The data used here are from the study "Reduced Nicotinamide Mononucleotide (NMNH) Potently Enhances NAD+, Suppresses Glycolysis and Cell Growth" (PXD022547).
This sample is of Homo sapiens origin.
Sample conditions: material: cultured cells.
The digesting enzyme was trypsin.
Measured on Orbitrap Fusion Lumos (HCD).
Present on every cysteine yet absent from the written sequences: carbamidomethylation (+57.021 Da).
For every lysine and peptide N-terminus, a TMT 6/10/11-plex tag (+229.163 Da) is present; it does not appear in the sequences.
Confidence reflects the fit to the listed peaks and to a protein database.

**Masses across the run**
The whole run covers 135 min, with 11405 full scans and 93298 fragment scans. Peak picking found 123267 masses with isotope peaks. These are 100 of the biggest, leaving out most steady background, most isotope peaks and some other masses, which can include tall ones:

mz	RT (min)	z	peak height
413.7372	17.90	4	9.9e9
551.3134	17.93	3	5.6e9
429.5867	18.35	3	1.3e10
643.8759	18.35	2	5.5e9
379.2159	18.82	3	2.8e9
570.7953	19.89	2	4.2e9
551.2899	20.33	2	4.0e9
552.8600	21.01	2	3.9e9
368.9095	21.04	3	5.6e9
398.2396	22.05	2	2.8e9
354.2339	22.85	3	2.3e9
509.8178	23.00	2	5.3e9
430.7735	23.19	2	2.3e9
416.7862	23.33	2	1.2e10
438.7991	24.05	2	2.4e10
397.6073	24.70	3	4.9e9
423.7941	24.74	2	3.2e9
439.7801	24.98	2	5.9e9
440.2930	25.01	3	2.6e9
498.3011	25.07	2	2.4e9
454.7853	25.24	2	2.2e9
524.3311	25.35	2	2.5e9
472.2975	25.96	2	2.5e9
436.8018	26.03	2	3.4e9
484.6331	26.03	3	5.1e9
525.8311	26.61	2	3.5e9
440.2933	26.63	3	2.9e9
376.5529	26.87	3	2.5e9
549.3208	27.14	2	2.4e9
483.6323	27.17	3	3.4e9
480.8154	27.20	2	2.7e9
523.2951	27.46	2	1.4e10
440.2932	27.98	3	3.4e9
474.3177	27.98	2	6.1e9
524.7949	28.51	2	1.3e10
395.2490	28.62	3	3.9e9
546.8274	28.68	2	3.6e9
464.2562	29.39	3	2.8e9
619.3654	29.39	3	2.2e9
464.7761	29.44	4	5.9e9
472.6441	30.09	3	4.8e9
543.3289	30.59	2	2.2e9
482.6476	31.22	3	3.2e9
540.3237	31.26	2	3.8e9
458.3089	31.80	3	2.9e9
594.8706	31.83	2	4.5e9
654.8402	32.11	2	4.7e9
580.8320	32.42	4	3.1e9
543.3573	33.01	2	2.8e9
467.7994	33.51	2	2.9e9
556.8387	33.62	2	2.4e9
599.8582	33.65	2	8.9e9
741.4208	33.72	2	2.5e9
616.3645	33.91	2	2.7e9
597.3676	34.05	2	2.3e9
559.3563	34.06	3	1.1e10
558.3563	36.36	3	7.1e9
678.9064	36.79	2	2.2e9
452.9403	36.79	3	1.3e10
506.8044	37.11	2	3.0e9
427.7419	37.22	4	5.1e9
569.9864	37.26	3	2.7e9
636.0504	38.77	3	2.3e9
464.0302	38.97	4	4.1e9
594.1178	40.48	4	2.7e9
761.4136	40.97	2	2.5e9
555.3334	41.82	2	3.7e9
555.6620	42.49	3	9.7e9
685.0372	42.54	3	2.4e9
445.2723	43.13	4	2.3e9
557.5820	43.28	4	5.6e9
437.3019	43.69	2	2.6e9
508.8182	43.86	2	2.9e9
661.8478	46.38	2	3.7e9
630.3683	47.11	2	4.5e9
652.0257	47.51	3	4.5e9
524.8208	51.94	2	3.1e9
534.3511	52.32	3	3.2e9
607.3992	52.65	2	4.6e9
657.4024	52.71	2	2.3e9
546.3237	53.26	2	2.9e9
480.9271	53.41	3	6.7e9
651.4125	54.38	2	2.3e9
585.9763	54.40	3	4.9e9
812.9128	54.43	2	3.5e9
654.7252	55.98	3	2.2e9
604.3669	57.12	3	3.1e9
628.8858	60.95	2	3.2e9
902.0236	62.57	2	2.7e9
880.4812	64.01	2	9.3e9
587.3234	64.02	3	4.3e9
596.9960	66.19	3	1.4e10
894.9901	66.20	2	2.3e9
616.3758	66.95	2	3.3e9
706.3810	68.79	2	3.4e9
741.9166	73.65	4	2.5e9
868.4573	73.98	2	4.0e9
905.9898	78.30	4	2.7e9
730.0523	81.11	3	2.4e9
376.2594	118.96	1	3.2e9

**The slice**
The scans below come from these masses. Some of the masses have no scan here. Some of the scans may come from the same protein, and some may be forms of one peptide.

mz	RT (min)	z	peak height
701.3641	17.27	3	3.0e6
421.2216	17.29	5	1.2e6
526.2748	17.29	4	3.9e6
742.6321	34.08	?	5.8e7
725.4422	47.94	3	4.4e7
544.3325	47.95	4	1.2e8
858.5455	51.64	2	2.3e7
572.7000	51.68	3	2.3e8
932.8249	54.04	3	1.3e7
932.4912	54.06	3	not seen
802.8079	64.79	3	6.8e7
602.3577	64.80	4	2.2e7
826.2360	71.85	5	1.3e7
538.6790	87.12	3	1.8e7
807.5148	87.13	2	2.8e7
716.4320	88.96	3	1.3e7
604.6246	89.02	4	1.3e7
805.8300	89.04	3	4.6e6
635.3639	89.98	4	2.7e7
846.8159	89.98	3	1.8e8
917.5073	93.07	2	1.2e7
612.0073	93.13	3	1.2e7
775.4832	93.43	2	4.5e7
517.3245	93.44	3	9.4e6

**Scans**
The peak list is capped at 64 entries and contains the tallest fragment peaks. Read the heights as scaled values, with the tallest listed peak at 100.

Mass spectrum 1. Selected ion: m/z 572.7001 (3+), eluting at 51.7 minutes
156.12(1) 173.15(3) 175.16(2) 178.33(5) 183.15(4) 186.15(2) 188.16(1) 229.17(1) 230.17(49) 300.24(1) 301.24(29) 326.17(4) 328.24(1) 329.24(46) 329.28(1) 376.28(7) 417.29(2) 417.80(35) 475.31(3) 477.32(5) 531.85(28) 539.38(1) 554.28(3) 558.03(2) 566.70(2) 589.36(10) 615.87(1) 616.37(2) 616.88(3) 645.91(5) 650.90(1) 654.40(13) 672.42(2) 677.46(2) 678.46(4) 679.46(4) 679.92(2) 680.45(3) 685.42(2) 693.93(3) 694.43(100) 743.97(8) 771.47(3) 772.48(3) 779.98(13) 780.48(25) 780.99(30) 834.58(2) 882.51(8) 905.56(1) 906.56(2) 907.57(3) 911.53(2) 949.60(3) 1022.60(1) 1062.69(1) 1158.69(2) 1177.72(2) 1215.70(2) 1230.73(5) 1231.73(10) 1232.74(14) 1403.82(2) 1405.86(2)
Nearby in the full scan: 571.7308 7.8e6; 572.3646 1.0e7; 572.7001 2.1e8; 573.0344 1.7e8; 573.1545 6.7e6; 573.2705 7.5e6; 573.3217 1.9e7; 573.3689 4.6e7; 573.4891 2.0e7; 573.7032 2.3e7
Fragment matches: y8(2+) 694.43 | intact tag 230.17 | b1 329.24 | y3(2+) 417.80 | a1 301.24 | y5(2+) 531.85 | b4 654.40 | y6(2+) 589.36 | b6 882.51 | y1 376.28 | y7(2+) 645.91 | y2 477.32 | internal-PID 326.17 | y4(2+) 475.31 | internal-PIDID 554.28 | y6 1177.72 | y8-18(2+) 685.42 | precursor-18(3+) 566.70 | y3 834.58 | b3 539.38 | y5 1062.69
Likeliest peptide: VPIDIDKTK
Probability correct: 99%

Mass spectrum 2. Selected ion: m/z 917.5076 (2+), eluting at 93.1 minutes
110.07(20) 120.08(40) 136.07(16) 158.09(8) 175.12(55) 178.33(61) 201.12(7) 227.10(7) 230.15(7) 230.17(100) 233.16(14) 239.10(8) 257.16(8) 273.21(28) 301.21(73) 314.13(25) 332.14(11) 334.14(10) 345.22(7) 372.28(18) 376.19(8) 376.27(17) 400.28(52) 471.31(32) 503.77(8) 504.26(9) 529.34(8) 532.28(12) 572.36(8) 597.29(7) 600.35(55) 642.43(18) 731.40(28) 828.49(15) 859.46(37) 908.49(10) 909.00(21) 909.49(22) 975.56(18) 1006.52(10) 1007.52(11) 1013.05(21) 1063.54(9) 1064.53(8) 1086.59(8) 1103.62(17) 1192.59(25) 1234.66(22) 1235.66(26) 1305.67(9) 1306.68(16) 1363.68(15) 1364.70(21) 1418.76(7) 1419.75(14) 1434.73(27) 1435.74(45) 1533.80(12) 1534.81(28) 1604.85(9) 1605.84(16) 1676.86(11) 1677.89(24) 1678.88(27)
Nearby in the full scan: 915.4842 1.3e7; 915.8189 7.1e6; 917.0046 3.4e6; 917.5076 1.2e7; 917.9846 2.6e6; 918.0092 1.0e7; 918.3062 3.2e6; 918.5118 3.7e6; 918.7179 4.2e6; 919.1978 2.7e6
Fragment matches: intact tag 230.17 | b1 301.21 | b4 600.35 | y1 175.12 | b2 400.28 | y13+i 1435.74 | Imm-F 120.08 | b6 859.46 | b3 471.31 | a1 273.21 | b5 731.40 | y13 1434.73 | y11+i 1235.66 | b9 1192.59 | y11 1234.66 | precursor-17(2+) 909.00 | a2 372.28 | y9 975.56 | y6 642.43 | y10 1103.62 | y8 828.49 | y12 1363.68 | y14 1533.80 | b7+i 1007.52 | precursor-18(2+) 908.49 | internal-FGE 334.14 | b7 1006.52 | b8 1063.54 | b10 1305.67 | y2-17 257.16 | a4 572.36 | y5 529.34 | y1-17 158.09 | y10-17 1086.59 | y3 345.22 | b11 1418.76
Likeliest peptide: AVAEMQFGELLAAVR
Probability correct: 99%

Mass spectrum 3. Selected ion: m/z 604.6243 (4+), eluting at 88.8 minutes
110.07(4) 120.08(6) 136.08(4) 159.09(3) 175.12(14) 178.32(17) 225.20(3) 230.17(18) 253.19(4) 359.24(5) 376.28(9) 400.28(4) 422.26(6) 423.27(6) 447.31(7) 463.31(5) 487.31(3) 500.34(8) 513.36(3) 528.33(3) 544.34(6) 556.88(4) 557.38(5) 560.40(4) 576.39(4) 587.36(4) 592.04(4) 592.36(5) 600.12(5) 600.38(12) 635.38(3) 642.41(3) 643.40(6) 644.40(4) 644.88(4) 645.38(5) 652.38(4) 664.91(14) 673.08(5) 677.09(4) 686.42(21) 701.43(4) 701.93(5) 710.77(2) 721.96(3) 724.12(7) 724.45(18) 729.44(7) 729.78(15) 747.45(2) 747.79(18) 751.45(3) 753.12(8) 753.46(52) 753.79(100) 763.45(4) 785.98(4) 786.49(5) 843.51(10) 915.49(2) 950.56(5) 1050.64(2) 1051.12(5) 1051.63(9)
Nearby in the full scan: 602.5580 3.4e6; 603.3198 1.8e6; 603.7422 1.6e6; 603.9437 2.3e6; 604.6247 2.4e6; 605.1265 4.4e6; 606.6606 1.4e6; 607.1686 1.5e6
Fragment matches: b12(3+) 686.42 | b14(3+) 747.79 | intact tag 230.17 | y1 175.12 | b8(2+) 664.91 | b5(2+) 500.34 | b13(3+) 724.12 | y5(2+) 423.27 | y7(2+) 544.34 | b11(3+) 643.40 | y3 359.24 | b6(2+)+i 557.38 | precursor-18(4+) 600.12 | b6(2+) 556.88 | b10(2+) 785.98 | y9(2+) 652.38 | y11(3+) 592.04 | b2 400.28 | b3 513.36 | b4 642.41
Likeliest peptide: GILEKISEIEKEIAR
Probability correct: 99%

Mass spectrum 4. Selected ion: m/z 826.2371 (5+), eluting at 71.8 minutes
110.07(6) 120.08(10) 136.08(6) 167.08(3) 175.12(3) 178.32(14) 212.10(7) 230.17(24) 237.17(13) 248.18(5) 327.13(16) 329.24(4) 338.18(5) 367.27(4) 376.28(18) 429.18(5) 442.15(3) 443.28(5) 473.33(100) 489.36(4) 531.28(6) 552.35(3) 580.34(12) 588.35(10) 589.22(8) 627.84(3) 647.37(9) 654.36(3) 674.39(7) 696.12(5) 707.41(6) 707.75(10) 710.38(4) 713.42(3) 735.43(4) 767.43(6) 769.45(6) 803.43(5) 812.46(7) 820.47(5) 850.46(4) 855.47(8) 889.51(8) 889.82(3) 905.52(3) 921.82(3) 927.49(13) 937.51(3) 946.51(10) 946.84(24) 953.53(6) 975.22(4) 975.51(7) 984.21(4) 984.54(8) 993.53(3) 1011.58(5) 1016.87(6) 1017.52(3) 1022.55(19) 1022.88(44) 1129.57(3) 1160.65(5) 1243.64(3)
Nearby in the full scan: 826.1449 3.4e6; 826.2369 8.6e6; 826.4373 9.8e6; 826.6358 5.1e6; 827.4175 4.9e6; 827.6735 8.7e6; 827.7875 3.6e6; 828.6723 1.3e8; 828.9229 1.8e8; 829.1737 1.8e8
Fragment matches: y2 473.33 | b21(3+)+i 1022.88 | b19(3+)+i 946.84 | intact tag 230.17 | b21(3+) 1022.55 | y1 376.28 | internal-DPN 327.13 | b18(3+) 927.49 | y2(2+) 237.17 | b3 580.34 | Imm-F 120.08 | y3 588.35 | b19(3+) 946.51 | b13(3+)+i 707.75 | b8(2+) 647.37 | b16(3+) 855.47 | internal-PNDFD 589.22 | b20(3+)+i 984.54 | internal-PN 212.10 | b12(3+) 674.39 | b15(3+) 812.46 | Imm-H 110.07 | b14(3+) 769.45 | b13(3+) 707.41 | y7(2+) 531.28 | b2 443.28 | b6-18 803.43 | y5 850.46 | y4 735.43 | b20(3+) 984.21 | b1 329.24 | internal-DPND 442.15 | a3 552.35
Likeliest peptide: VNHPGSKDQLKEVWEETDGLDPNDFDPK via the M+1 peak
Probability correct: 98%

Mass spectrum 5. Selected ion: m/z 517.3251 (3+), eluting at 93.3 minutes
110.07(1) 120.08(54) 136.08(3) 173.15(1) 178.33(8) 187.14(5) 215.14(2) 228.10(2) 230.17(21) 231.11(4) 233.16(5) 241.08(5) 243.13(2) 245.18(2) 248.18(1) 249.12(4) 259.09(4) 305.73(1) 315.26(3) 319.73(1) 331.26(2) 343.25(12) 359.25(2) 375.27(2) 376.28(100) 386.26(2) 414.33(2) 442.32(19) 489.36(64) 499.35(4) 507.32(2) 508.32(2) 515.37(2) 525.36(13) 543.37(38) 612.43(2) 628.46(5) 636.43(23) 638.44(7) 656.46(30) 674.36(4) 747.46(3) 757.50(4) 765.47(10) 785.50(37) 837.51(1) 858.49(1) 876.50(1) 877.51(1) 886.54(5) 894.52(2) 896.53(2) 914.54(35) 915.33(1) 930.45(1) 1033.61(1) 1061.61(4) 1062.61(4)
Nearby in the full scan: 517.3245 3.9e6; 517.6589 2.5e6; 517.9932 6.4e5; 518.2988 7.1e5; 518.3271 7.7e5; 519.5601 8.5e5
Fragment matches: y1 376.28 | y2 489.36 | Imm-F 120.08 | b3 543.37 | b5 785.50 | b6 914.54 | b4 656.46 | y3 636.43 | intact tag 230.17 | b2 442.32 | b3-18 525.36 | b1 343.25 | y4 765.47 | b4-18 638.44 | a6 886.54 | internal-EE-18 241.08 | a4 628.46 | internal-TL-28 187.14 | b7+i 1062.61 | internal-EE 259.09 | a5 757.50 | b7 1061.61 | y4-18 747.46 | a1 315.26 | y2(2+) 245.18 | internal-LE 243.13 | y5 894.52 | b6-18 896.53 | internal-TL 215.14 | a3 515.37 | y1-17 359.25 | a2 414.33 | y5-18 876.50 | a7 1033.61
Likeliest peptide: LVTLEEFLK
Probability correct: 99%

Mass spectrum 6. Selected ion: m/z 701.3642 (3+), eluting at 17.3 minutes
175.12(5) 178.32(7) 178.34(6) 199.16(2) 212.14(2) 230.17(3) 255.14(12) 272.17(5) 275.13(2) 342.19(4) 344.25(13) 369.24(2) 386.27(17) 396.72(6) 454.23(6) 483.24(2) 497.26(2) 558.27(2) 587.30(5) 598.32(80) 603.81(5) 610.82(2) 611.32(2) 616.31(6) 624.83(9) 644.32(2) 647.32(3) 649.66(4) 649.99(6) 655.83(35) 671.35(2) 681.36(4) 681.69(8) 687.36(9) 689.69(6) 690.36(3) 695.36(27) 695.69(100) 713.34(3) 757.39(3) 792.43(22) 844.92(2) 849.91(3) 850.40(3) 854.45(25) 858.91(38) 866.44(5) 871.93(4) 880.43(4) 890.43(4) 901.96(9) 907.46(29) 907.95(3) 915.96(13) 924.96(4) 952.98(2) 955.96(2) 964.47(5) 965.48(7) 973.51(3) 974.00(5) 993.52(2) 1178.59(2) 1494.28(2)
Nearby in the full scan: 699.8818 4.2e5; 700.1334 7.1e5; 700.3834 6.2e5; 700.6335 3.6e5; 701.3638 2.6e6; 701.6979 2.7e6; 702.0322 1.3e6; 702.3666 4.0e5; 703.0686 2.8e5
Fragment matches: precursor-17(3+) 695.69 | y13(2+) 598.32 | y18(2+) 858.91 | y14(2+) 655.83 | b6 907.46 | precursor-18(3+) 695.36 | y10 854.45 | b5 792.43 | b1 386.27 | b17(2+) 915.96 | y2-17 255.14 | b9(2+) 624.83 | b9-17(2+) 616.31 | b6(2+) 454.23 | b5(2+) 396.72 | y1 175.12 | b7 964.47 | y2 272.17 | b6-17 890.43 | internal-GQR 342.19 | b16(2+) 880.43 | b16-17(2+) 871.93 | y18-17(2+) 850.40 | intact tag 230.17 | y14-17(2+) 647.32 | y18-18(2+) 849.91 | y9 757.39 | b15(2+) 844.92 | y13-17 1178.59 | y11-17 993.52
Likeliest peptide: RPGHDDGQRPSGGAAAAPR
Probability correct: 99%

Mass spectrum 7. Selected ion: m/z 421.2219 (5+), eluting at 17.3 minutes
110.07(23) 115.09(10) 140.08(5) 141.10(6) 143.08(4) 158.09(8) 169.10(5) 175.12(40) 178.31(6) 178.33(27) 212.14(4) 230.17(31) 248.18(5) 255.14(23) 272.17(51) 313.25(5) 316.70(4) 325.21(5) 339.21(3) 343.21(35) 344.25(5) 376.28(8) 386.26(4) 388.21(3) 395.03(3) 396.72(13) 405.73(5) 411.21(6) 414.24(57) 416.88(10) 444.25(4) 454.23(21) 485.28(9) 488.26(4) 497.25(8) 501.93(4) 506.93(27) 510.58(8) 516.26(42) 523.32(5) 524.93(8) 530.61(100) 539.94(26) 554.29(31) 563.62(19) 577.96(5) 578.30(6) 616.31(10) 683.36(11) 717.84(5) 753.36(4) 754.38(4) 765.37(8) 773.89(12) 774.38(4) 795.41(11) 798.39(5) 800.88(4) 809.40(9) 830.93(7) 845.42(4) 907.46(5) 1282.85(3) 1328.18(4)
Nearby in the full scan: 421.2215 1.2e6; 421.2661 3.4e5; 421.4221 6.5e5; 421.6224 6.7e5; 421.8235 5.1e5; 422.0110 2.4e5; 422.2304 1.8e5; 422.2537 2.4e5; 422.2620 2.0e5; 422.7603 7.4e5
The same neutral mass as scan 6, in a different charge state and at about the same time. Recurring here: scan 6's b5(2+), b6, b6(2+), y1 and y2.
Fragment matches: y4 414.24 | y2 272.17 | b13(3+) 516.26 | y1 175.12 | y3 343.21 | intact tag 230.17 | b14(3+) 539.94 | y2-17 255.14 | Imm-H 110.07 | b6(2+) 454.23 | b15(3+) 563.62 | b5(2+) 396.72 | b13(2+) 773.89 | b9-17(2+) 616.31 | internal-AA-28 115.09 | b9(3+) 416.88 | b14(2+) 809.40 | y5 485.28 | b12(3+) 497.25 | b13-17(2+) 765.37 | y1-17 158.09 | internal-AP-28 141.10 | b6 907.46 | internal-AP 169.10 | b3-17 523.32 | b14-17(2+) 800.88 | internal-AA 143.08 | b4(2+) 339.21 | b5-17(2+) 388.21
Likeliest peptide: RPGHDDGQRPSGGAAAAPR
Probability correct: 99%

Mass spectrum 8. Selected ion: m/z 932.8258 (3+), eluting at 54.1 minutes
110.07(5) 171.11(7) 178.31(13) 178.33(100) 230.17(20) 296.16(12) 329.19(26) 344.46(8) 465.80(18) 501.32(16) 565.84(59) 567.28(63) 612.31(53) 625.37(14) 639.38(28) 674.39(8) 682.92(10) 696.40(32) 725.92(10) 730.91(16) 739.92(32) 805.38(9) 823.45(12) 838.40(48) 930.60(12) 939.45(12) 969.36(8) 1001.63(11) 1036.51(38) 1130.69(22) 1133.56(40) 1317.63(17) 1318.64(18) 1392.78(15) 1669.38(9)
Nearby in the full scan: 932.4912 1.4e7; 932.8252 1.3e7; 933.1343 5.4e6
Fragment matches: y11(2+) 567.28 | b6(2+) 565.84 | y6 612.31 | y8 838.40 | y11 1133.56 | y10 1036.51 | b8(2+) 696.40 | b9(2+) 739.92 | b7(2+) 639.38 | y3 329.19 | b6 1130.69 | intact tag 230.17 | y13+i 1318.64 | b4(2+) 465.80 | y13 1317.63 | b9-18(2+) 730.91 | b5(2+) 501.32 | b11-17(2+) 823.45 | internal-PPT 296.16 | y9 939.45 | b4 930.60 | b5 1001.63
Likeliest peptide: KTLEAEFNSPSPPTPEPGEGPR via the M+1 peak
Probability correct: 99%

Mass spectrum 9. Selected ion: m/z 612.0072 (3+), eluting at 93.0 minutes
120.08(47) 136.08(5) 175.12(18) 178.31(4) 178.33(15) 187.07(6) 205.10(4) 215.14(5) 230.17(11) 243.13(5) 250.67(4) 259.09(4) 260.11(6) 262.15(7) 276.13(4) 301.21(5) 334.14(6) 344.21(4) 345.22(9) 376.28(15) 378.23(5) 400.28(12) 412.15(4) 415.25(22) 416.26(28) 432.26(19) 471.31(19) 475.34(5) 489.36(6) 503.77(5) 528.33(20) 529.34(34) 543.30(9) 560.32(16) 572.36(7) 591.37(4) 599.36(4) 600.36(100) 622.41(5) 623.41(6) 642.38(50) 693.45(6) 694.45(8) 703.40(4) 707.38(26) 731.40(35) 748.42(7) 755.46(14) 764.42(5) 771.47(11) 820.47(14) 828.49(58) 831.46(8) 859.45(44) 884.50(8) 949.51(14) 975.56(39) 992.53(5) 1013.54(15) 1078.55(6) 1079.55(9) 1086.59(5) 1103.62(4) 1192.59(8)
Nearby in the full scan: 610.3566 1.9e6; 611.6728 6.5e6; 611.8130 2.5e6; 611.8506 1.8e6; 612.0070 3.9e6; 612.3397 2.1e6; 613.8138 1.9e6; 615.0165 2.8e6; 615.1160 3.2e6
The same neutral mass as scan 2, in a different charge state and at about the same time. Shared peaks include that scan's b6, b9, y1, y3, y5, y8, y9 and y10.
Fragment matches: b4 600.36 | y8 828.49 | Imm-F 120.08 | b6 859.45 | y9 975.56 | b5 731.40 | y5 529.34 | y4 416.26 | b3 471.31 | y1 175.12 | b2 400.28 | intact tag 230.17 | y7 771.47 | y3 345.22 | b9 1192.59 | a6 831.46 | a4 572.36 | internal-FGE 334.14 | internal-GE 187.07 | internal-MQ 260.11 | y10-17 1086.59 | b1 301.21 | internal-EL 243.13 | internal-EL-28 215.14 | y10 1103.62 | a5 703.40 | internal-FG 205.10 | internal-QF 276.13
Likeliest peptide: AVAEMQFGELLAAVR
Probability correct: 99%

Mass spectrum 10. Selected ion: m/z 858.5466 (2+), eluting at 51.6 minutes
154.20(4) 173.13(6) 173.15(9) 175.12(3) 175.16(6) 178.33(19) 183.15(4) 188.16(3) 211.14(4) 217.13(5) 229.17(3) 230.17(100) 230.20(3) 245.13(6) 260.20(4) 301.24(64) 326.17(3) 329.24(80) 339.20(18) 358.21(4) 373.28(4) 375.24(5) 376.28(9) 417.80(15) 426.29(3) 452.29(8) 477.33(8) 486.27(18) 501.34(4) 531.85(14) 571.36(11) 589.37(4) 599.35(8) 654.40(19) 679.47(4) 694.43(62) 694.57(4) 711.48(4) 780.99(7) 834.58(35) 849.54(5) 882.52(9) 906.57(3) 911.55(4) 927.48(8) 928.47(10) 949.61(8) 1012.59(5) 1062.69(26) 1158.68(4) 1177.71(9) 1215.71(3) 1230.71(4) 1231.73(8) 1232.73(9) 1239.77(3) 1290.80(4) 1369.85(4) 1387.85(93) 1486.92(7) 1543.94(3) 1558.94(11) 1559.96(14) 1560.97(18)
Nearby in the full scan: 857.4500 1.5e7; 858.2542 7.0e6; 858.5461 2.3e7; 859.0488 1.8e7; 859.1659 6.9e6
The same neutral mass as scan 1, at another charge and at about the same time. Recurring here: scan 1's y1, y2, y3, y5, y5(2+), y6, y6(2+) and y8(2+).
Fragment matches: intact tag 230.17 | y8 1387.85 | b1 329.24 | a1 301.24 | y8(2+) 694.43 | y3 834.58 | y5 1062.69 | b4 654.40 | y5(2+) 531.85 | b6 882.52 | y6 1177.71 | y1 376.28 | y2 477.33 | y4 949.61 | precursor-18(2+) 849.54 | y6(2+) 589.37 | internal-PI 211.14 | internal-PIDIDK 911.55 | y8-18 1369.85 | internal-PI-28 183.15 | y7 1290.80 | b7 1239.77 | internal-PID 326.17 | b2 426.29
Likeliest peptide: VPIDIDKTK
Probability correct: 99%

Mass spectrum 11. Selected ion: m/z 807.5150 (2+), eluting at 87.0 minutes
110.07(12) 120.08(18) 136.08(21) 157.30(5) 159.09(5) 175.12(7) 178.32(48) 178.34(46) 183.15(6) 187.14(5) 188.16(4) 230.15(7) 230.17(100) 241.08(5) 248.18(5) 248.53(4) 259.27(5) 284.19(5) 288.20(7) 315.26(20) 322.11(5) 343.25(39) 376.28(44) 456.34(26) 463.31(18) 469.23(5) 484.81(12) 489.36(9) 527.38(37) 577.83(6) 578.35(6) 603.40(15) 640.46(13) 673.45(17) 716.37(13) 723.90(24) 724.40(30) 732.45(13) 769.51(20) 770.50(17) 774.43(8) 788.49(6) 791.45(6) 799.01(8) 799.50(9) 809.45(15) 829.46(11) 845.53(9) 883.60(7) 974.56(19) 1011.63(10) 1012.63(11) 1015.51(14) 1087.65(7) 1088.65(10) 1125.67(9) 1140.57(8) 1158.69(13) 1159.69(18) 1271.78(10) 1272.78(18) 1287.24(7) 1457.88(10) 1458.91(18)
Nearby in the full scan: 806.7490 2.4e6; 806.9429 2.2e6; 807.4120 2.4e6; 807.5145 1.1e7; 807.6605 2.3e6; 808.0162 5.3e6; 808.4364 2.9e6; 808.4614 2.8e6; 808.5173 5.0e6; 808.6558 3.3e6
Fragment matches: intact tag 230.17 | y1 376.28 | b1 343.25 | b3 527.38 | b2 456.34 | b5 769.51 | a1 315.26 | y6 974.56 | y8+i 1159.69 | y3 603.40 | y4 732.45 | b4 640.46 | y8 1158.69 | b7+i 1012.63 | b7 1011.63 | y9 1271.78 | y5 845.53 | y2 489.36 | b8 1125.67 | precursor-17(2+) 799.01 | y7 1087.65
Likeliest peptide: ILAIELENLK
Probability correct: 99%

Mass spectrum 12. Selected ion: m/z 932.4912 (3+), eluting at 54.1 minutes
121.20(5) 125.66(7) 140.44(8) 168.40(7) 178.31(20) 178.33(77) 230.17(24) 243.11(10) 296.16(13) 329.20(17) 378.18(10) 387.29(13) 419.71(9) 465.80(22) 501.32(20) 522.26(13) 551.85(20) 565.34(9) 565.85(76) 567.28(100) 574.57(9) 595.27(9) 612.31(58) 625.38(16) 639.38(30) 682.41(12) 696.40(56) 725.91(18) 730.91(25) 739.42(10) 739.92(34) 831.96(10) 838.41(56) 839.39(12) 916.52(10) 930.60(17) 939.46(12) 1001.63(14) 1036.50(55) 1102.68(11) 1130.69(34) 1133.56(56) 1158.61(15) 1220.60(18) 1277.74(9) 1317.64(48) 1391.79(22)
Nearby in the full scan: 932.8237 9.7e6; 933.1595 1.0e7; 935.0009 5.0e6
Fragment matches: y11(2+) 567.28 | b6(2+) 565.85 | y6 612.31 | b8(2+) 696.40 | y8 838.41 | y11 1133.56 | y10 1036.50 | y13 1317.64 | b9(2+) 739.92 | b6 1130.69 | b7(2+) 639.38 | b9-18(2+) 730.91 | intact tag 230.17 | b8 1391.79 | b4(2+) 465.80 | b5(2+) 501.32 | y12 1220.60 | b4 930.60 | y3 329.20 | b5 1001.63 | internal-PPT 296.16 | internal-PPTPE 522.26 | y9 939.46 | a6 1102.68 | b11(2+) 831.96 | b7 1277.74 | y8(2+) 419.71
Likeliest peptide: KTLEAEFNSPSPPTPEPGEGPR
Probability correct: 99%

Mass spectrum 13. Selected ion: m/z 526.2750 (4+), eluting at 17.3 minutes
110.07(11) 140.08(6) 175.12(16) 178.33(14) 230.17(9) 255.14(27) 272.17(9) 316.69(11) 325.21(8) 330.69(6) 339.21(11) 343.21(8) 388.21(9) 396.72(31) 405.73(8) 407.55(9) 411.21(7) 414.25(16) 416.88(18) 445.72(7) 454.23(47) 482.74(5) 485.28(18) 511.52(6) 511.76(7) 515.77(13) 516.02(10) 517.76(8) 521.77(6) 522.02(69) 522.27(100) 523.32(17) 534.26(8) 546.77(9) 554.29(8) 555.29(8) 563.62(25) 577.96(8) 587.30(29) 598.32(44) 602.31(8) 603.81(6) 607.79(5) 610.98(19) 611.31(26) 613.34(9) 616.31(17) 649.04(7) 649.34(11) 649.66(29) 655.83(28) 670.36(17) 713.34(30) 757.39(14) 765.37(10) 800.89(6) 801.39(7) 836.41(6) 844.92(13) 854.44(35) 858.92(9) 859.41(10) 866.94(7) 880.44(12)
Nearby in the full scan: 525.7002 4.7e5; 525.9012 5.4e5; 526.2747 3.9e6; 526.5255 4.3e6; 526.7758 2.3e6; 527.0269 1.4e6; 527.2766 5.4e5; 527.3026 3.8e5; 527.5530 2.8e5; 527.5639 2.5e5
The same neutral mass as scan 6, at another charge and at about the same time. Recurring here: scan 6's b15(2+), b16(2+), y1, y2, y9, y10, y13(2+) and y14(2+).
Fragment matches: precursor-17(4+)+i 522.27 | precursor-17(4+) 522.02 | b6(2+) 454.23 | y13(2+) 598.32 | y10 854.44 | b5(2+) 396.72 | y15(2+) 713.34 | b16(3+) 587.30 | y14(2+) 655.83 | y2-17 255.14 | b17(3+)+i 611.31 | b15(3+) 563.62 | b17(3+) 610.98 | y5 485.28 | b9(3+) 416.88 | b3-17 523.32 | y8 670.36 | b9-17(2+) 616.31 | y1 175.12 | y4 414.25 | y9 757.39 | b15(2+) 844.92 | b16(2+) 880.44 | b4(2+) 339.21 | Imm-H 110.07 | b13-17(2+) 765.37 | b8(2+) 546.77 | b5-17(2+) 388.21 | intact tag 230.17 | y2 272.17 | y7 613.34 | y3 343.21 | b14-17(2+)+i 801.39 | b6-17(2+) 445.72 | precursor-18(4+) 521.77 | b15-17(2+) 836.41 | b4-17(2+) 330.69 | b14-17(2+) 800.89 | b7(2+) 482.74
Likeliest peptide: RPGHDDGQRPSGGAAAAPR
Probability correct: 99%

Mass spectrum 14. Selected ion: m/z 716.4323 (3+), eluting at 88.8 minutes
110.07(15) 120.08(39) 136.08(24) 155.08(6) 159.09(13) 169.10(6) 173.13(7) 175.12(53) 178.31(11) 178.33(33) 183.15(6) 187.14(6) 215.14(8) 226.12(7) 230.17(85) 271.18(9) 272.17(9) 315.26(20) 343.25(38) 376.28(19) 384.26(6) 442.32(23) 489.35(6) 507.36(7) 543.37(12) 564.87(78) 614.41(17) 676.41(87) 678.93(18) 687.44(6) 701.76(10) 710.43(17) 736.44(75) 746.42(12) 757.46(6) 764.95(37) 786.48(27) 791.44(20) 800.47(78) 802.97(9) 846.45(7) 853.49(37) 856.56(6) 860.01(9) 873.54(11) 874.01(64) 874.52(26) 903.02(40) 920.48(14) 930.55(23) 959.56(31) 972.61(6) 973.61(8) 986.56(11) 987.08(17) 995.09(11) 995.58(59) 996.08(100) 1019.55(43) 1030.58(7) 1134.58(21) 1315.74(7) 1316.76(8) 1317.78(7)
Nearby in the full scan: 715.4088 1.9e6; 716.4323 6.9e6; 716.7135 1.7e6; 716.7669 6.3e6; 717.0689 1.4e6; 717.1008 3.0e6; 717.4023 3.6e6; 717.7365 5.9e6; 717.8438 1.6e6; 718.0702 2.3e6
Fragment matches: y6 676.41 | intact tag 230.17 | b11(2+) 800.47 | b6(2+) 564.87 | b9(2+) 736.44 | b12(2+) 874.01 | y1 175.12 | y9 1019.55 | y14(2+) 903.02 | Imm-F 120.08 | b1 343.25 | y13(2+) 853.49 | b10(2+) 764.95 | b13(2+) 930.55 | b2 442.32 | y10 1134.58 | y7 791.44 | a1 315.26 | b8(2+) 678.93 | b14(2+) 987.08 | precursor-18(3+) 710.43 | b7(2+) 614.41 | y8 920.48 | y11(2+) 746.42 | b3 543.37 | y2-17 271.18 | y12(2+) 802.97 | internal-TL 215.14 | b5(2+) 507.36 | y3-17 384.26 | internal-TL-28 187.14
Likeliest peptide: LVTLKDVEDGAFLLR
Probability correct: 99%

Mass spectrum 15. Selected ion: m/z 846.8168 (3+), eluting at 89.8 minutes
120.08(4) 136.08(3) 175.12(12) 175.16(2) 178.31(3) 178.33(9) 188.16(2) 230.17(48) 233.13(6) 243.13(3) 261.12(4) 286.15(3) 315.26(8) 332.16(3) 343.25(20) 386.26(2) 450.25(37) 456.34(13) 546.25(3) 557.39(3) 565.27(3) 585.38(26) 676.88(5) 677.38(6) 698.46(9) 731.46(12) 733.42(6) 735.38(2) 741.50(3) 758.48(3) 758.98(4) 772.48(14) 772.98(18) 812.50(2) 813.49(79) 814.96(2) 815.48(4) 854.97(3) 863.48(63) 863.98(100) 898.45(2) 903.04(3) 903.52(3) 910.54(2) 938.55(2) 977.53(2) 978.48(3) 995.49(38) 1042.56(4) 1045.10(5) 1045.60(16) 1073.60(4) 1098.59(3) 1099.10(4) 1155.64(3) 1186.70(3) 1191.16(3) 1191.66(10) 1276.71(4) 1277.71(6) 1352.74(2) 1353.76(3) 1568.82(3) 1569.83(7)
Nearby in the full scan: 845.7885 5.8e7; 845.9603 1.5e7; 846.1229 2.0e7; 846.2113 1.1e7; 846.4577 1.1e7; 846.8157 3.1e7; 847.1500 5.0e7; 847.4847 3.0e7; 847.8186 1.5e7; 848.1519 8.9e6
Fragment matches: y12(2+)+i 863.98 | b5 813.49 | y12(2+) 863.48 | intact tag 230.17 | y8 995.49 | y3 450.25 | b3 585.38 | b1 343.25 | b9(2+)+i 772.98 | b9(2+) 772.48 | b2 456.34 | y1 175.12 | internal-PYLK 731.46 | b4 698.46 | a1 315.26 | y9(2+)+i 677.38 | y10(2+) 733.42 | internal-PY-28 233.13 | b14(2+) 1045.10 | y9(2+) 676.88 | y16(2+)+i 1099.10 | Imm-F 120.08 | internal-PY 261.12 | b7 1073.60 | y12-17(2+) 854.97 | internal-PYA 332.16 | a3 557.39 | y16(2+) 1098.59 | y4 565.27 | internal-LE 243.13 | y8-17 978.48 | internal-PYAVD 546.25 | y2-17 286.15 | b8 1186.70 | Imm-Y 136.08 | y6 735.38 | y9 1352.74 | y14(2+) 977.53 | y7 898.45 | b6 910.54 | y11(2+) 814.96 | b10-17(2+) 812.50
Likeliest peptide: LLEIDPYLKPYAVDFQR
Probability correct: 99%

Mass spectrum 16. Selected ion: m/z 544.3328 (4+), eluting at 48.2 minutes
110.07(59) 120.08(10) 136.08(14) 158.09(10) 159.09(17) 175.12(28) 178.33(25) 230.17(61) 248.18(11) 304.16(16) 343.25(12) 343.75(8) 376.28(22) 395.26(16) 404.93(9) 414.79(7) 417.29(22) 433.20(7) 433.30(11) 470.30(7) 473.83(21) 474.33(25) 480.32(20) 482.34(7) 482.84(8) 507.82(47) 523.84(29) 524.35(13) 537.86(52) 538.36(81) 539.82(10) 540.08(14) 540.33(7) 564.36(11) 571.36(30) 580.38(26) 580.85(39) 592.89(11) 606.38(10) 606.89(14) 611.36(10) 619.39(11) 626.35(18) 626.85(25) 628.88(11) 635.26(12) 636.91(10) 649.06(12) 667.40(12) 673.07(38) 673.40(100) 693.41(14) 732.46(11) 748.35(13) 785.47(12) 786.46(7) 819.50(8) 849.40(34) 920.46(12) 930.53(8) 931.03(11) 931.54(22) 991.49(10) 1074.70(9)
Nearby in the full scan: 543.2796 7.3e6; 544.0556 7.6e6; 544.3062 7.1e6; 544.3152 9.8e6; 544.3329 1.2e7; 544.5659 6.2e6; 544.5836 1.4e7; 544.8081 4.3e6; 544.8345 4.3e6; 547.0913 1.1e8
Fragment matches: intact tag 230.17 | b5(2+) 507.82 | y8(2+) 580.85 | y1 175.12 | y5(2+) 395.26 | b8(2+) 693.41 | precursor-17(4+) 540.08 | b12(3+) 667.40 | b1 343.25 | b7(2+) 628.88 | b10(3+) 619.39 | b6(2+) 564.36 | y12(3+) 611.36 | y1-17 158.09 | precursor-17(4+)+i 540.33 | b3(2+) 414.79
Likeliest peptide: LQKADIEEIKSGR
Probability correct: 99%
Likely also present: KVFIQHITLSDEER (4+, m/z 544.06): y2 304.16 | y3 433.20 | y5 635.26 | y6 748.35 | y7 849.40 | b5 1074.70

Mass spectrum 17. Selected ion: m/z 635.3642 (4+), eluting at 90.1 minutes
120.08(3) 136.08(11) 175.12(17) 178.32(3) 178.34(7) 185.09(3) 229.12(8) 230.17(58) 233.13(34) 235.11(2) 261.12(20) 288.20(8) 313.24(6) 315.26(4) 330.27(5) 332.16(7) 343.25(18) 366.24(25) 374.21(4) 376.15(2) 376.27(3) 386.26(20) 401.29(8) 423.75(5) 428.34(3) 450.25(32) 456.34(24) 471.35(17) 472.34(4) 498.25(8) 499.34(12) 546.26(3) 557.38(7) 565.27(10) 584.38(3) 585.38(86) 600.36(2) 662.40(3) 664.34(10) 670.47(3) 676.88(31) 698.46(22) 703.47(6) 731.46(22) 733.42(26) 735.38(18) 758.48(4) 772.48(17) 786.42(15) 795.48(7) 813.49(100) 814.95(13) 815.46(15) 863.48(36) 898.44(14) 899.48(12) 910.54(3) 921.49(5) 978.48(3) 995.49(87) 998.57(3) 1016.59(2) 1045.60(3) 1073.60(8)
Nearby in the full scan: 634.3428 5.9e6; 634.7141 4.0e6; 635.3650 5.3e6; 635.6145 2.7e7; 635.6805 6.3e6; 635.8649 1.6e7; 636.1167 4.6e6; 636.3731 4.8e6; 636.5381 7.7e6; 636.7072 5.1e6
Same neutral mass as scan 15, in a different charge state and at about the same time. Shared peaks include scan 15's y4, y6, y7, y8, y9(2+), y10(2+), y11(2+) and y12(2+).
Fragment matches: b5 813.49 | y8 995.49 | b3 585.38 | intact tag 230.17 | y12(2+) 863.48 | internal-PY-28 233.13 | y3 450.25 | y9(2+) 676.88 | y10(2+) 733.42 | b2 456.34 | b4 698.46 | internal-PYLK 731.46 | internal-PY 261.12 | b1 343.25 | y6 735.38 | internal-LK 471.35 | b9(2+) 772.48 | y1 175.12 | y7 898.44 | y11(2+) 814.95 | Imm-Y 136.08 | y5 664.34 | y4 565.27 | internal-ID 229.12 | y8(2+) 498.25 | b7 1073.60 | internal-PYA 332.16 | a3 557.38 | b5-18 795.48 | a1 315.26 | internal-PYL 374.21 | Imm-F 120.08 | y8-17 978.48 | b6 910.54 | internal-PYAVD 546.26 | a2 428.34 | a4 670.47 | internal-YA 235.11 | internal-DPY 376.15
Likeliest peptide: LLEIDPYLKPYAVDFQR
Probability correct: 99%

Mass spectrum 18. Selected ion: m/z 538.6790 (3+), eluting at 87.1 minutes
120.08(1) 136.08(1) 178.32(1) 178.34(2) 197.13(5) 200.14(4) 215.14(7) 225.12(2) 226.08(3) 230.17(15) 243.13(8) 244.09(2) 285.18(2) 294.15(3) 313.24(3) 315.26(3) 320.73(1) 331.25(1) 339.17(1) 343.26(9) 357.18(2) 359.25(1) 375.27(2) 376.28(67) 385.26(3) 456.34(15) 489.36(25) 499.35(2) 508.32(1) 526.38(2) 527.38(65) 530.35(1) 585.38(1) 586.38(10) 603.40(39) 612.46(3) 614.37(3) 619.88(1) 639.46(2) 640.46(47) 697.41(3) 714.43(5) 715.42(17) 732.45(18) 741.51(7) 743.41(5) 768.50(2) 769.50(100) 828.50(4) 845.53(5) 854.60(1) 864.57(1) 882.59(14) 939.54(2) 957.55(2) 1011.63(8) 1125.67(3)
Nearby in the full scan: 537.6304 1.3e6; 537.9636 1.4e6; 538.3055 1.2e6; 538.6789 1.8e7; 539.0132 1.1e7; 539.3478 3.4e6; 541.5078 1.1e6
The same neutral mass as scan 11, at another charge and at about the same time. Shared peaks include scan 11's b5, b7, b8, y1, y2, y3, y4 and y5.
Fragment matches: b5 769.50 | y1 376.28 | b3 527.38 | b4 640.46 | y3 603.40 | y2 489.36 | y4 732.45 | y4-17 715.42 | b2 456.34 | intact tag 230.17 | b6 882.59 | y3-17 586.38 | b1 343.26 | internal-IE 243.13 | b7 1011.63 | a5 741.51 | internal-IE-28 215.14 | y4-18 714.43 | y5 845.53 | y5-17 828.50 | a1 315.26 | a4 612.46 | internal-EN-18 226.08 | b8 1125.67 | y6-17 957.55 | internal-LEN 357.18 | internal-EN 244.09 | internal-IE-18 225.12 | b6-18 864.57 | y1-17 359.25 | internal-LEN-18 339.17 | a6 854.60
Likeliest peptide: ILAIELENLK
Probability correct: 99%

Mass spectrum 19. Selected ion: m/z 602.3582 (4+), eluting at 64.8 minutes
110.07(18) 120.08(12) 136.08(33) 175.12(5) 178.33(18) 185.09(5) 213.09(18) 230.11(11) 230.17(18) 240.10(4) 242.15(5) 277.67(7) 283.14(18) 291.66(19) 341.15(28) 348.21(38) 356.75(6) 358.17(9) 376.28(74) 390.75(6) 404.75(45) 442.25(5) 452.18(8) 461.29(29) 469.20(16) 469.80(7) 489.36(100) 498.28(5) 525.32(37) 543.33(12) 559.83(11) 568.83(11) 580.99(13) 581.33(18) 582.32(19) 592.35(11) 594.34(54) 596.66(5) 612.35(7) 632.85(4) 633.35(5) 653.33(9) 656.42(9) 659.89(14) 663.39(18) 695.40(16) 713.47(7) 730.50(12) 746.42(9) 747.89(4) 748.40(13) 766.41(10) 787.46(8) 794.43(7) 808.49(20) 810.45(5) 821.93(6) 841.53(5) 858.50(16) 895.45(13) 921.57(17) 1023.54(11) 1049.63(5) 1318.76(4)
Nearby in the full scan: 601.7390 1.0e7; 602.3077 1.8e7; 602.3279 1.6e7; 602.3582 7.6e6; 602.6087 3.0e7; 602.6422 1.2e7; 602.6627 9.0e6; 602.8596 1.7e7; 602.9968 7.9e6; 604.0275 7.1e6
Fragment matches: y2 489.36 | y1 376.28 | b5(2+) 404.75 | b4(2+) 348.21 | b7(2+) 525.32 | b6(2+) 461.29 | internal-PDQ 341.15 | b5 808.49 | b3(2+) 291.66 | b3 582.32 | internal-PD 213.09 | Imm-H 110.07 | intact tag 230.17 | b6 921.57 | internal-PDQQ 469.20 | b4 695.40 | b10-18(2+) 659.89 | y4 730.50 | b8-18(2+) 559.83 | b8(2+) 568.83 | y4-17 713.47 | b9(2+) 612.35 | internal-LQ 242.15 | internal-PD-28 185.09 | b7 1049.63 | y5-17 841.53 | b10-18 1318.76
Likeliest peptide: QSHLLLQSSIPDQQLLK
Probability correct: 99%
Likely also present: VVDLM(ox)AHMASKE (3+, m/z 602.33): b3 543.33 | y3 592.35 | b4 656.42 | y4 663.39 | y5 794.43

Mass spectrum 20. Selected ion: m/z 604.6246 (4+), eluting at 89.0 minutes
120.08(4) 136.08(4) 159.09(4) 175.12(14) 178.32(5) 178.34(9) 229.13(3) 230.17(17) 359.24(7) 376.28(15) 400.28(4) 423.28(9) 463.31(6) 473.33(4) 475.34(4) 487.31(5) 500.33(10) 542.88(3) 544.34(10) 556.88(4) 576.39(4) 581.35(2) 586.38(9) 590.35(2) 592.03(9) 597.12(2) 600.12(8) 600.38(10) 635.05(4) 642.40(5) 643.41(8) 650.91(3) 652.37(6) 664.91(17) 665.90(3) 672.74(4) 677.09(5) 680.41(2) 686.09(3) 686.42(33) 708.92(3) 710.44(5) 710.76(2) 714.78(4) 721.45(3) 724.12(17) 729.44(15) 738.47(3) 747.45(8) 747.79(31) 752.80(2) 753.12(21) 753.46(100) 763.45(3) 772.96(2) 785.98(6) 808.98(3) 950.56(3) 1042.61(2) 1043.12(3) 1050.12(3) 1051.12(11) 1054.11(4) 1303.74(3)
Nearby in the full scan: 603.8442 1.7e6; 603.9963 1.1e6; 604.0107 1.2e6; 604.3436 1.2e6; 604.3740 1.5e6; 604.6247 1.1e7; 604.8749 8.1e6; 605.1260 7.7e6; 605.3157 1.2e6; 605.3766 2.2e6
The same precursor as scan 3 and at about the same time. The peaks in common include scan 3's b13(3+), b14(3+), y1, y3, y5(2+), y7(2+), y9(2+) and y11(3+).
Fragment matches: b12(3+) 686.42 | b14(3+) 747.79 | intact tag 230.17 | b8(2+) 664.91 | b13(3+) 724.12 | y1 175.12 | precursor-18(4+)+i 600.38 | y7(2+) 544.34 | b5(2+) 500.33 | y11(3+) 592.03 | y5(2+) 423.28 | precursor-18(4+) 600.12 | b11(3+) 643.41 | y3 359.24 | y9(2+) 652.37 | b10(2+) 785.98 | internal-EK 487.31 | b4 642.40 | y14(3+) 710.44 | y13(3+) 672.74 | b6(2+) 556.88 | b2 400.28 | y12(3+) 635.05 | b9(2+) 721.45 | y10(2+) 708.92 | y2-17 229.13 | y9 1303.74
Likeliest peptide: GILEKISEIEKEIAR
Probability correct: 99%

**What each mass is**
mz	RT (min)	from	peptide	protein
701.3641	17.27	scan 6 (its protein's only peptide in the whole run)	RPGHDDGQRPSGGAAAAPR	CDKN2A (rests on one peptide)
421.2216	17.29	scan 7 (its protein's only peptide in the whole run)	RPGHDDGQRPSGGAAAAPR	CDKN2A (rests on one peptide)
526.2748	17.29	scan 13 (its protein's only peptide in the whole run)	RPGHDDGQRPSGGAAAAPR	CDKN2A (rests on one peptide)
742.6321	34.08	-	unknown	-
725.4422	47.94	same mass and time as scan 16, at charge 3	LQKADIEEIKSGR	NUCB2
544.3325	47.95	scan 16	LQKADIEEIKSGR	NUCB2
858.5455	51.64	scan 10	VPIDIDKTK	NUCB2
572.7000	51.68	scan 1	VPIDIDKTK	NUCB2
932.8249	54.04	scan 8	KTLEAEFNSPSPPTPEPGEGPR via the M+1 peak	SHTN1
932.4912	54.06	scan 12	KTLEAEFNSPSPPTPEPGEGPR	SHTN1
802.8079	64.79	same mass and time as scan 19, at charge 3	QSHLLLQSSIPDQQLLK	SHTN1
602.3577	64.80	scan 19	QSHLLLQSSIPDQQLLK	SHTN1
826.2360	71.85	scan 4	VNHPGSKDQLKEVWEETDGLDPNDFDPK via the M+1 peak	NUCB2
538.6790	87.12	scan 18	ILAIELENLK	SHTN1
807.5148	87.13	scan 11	ILAIELENLK	SHTN1
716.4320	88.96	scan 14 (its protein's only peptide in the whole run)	LVTLKDVEDGAFLLR	KIAA1217 (rests on one peptide)
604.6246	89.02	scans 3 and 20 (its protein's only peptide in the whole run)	GILEKISEIEKEIAR	DRG2 (rests on one peptide)
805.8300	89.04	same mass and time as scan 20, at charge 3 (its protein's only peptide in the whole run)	GILEKISEIEKEIAR	DRG2 (rests on one peptide)
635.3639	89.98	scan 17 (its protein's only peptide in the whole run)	LLEIDPYLKPYAVDFQR	GBE1 (rests on one peptide)
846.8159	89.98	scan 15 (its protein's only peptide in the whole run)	LLEIDPYLKPYAVDFQR	GBE1 (rests on one peptide)
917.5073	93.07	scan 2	AVAEMQFGELLAAVR	TRIM16
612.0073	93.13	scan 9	AVAEMQFGELLAAVR	TRIM16
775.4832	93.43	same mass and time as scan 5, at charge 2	LVTLEEFLK	NUCB2
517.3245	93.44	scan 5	LVTLEEFLK	NUCB2

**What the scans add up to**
- Scans 1, 4, 5, 10 and 16: 4 peptides of Nucleobindin-2 (NUCB2, P80303). These scans cover residues 25-33, 75-87, 220-247 and 312-320 of its 420 residues.
- Scans 8, 11, 12, 18 and 19: 3 peptides of Shootin-1 (SHTN1, A0MZ66). These scans cover residues 160-169, 248-264 and 524-545 of its 631 residues.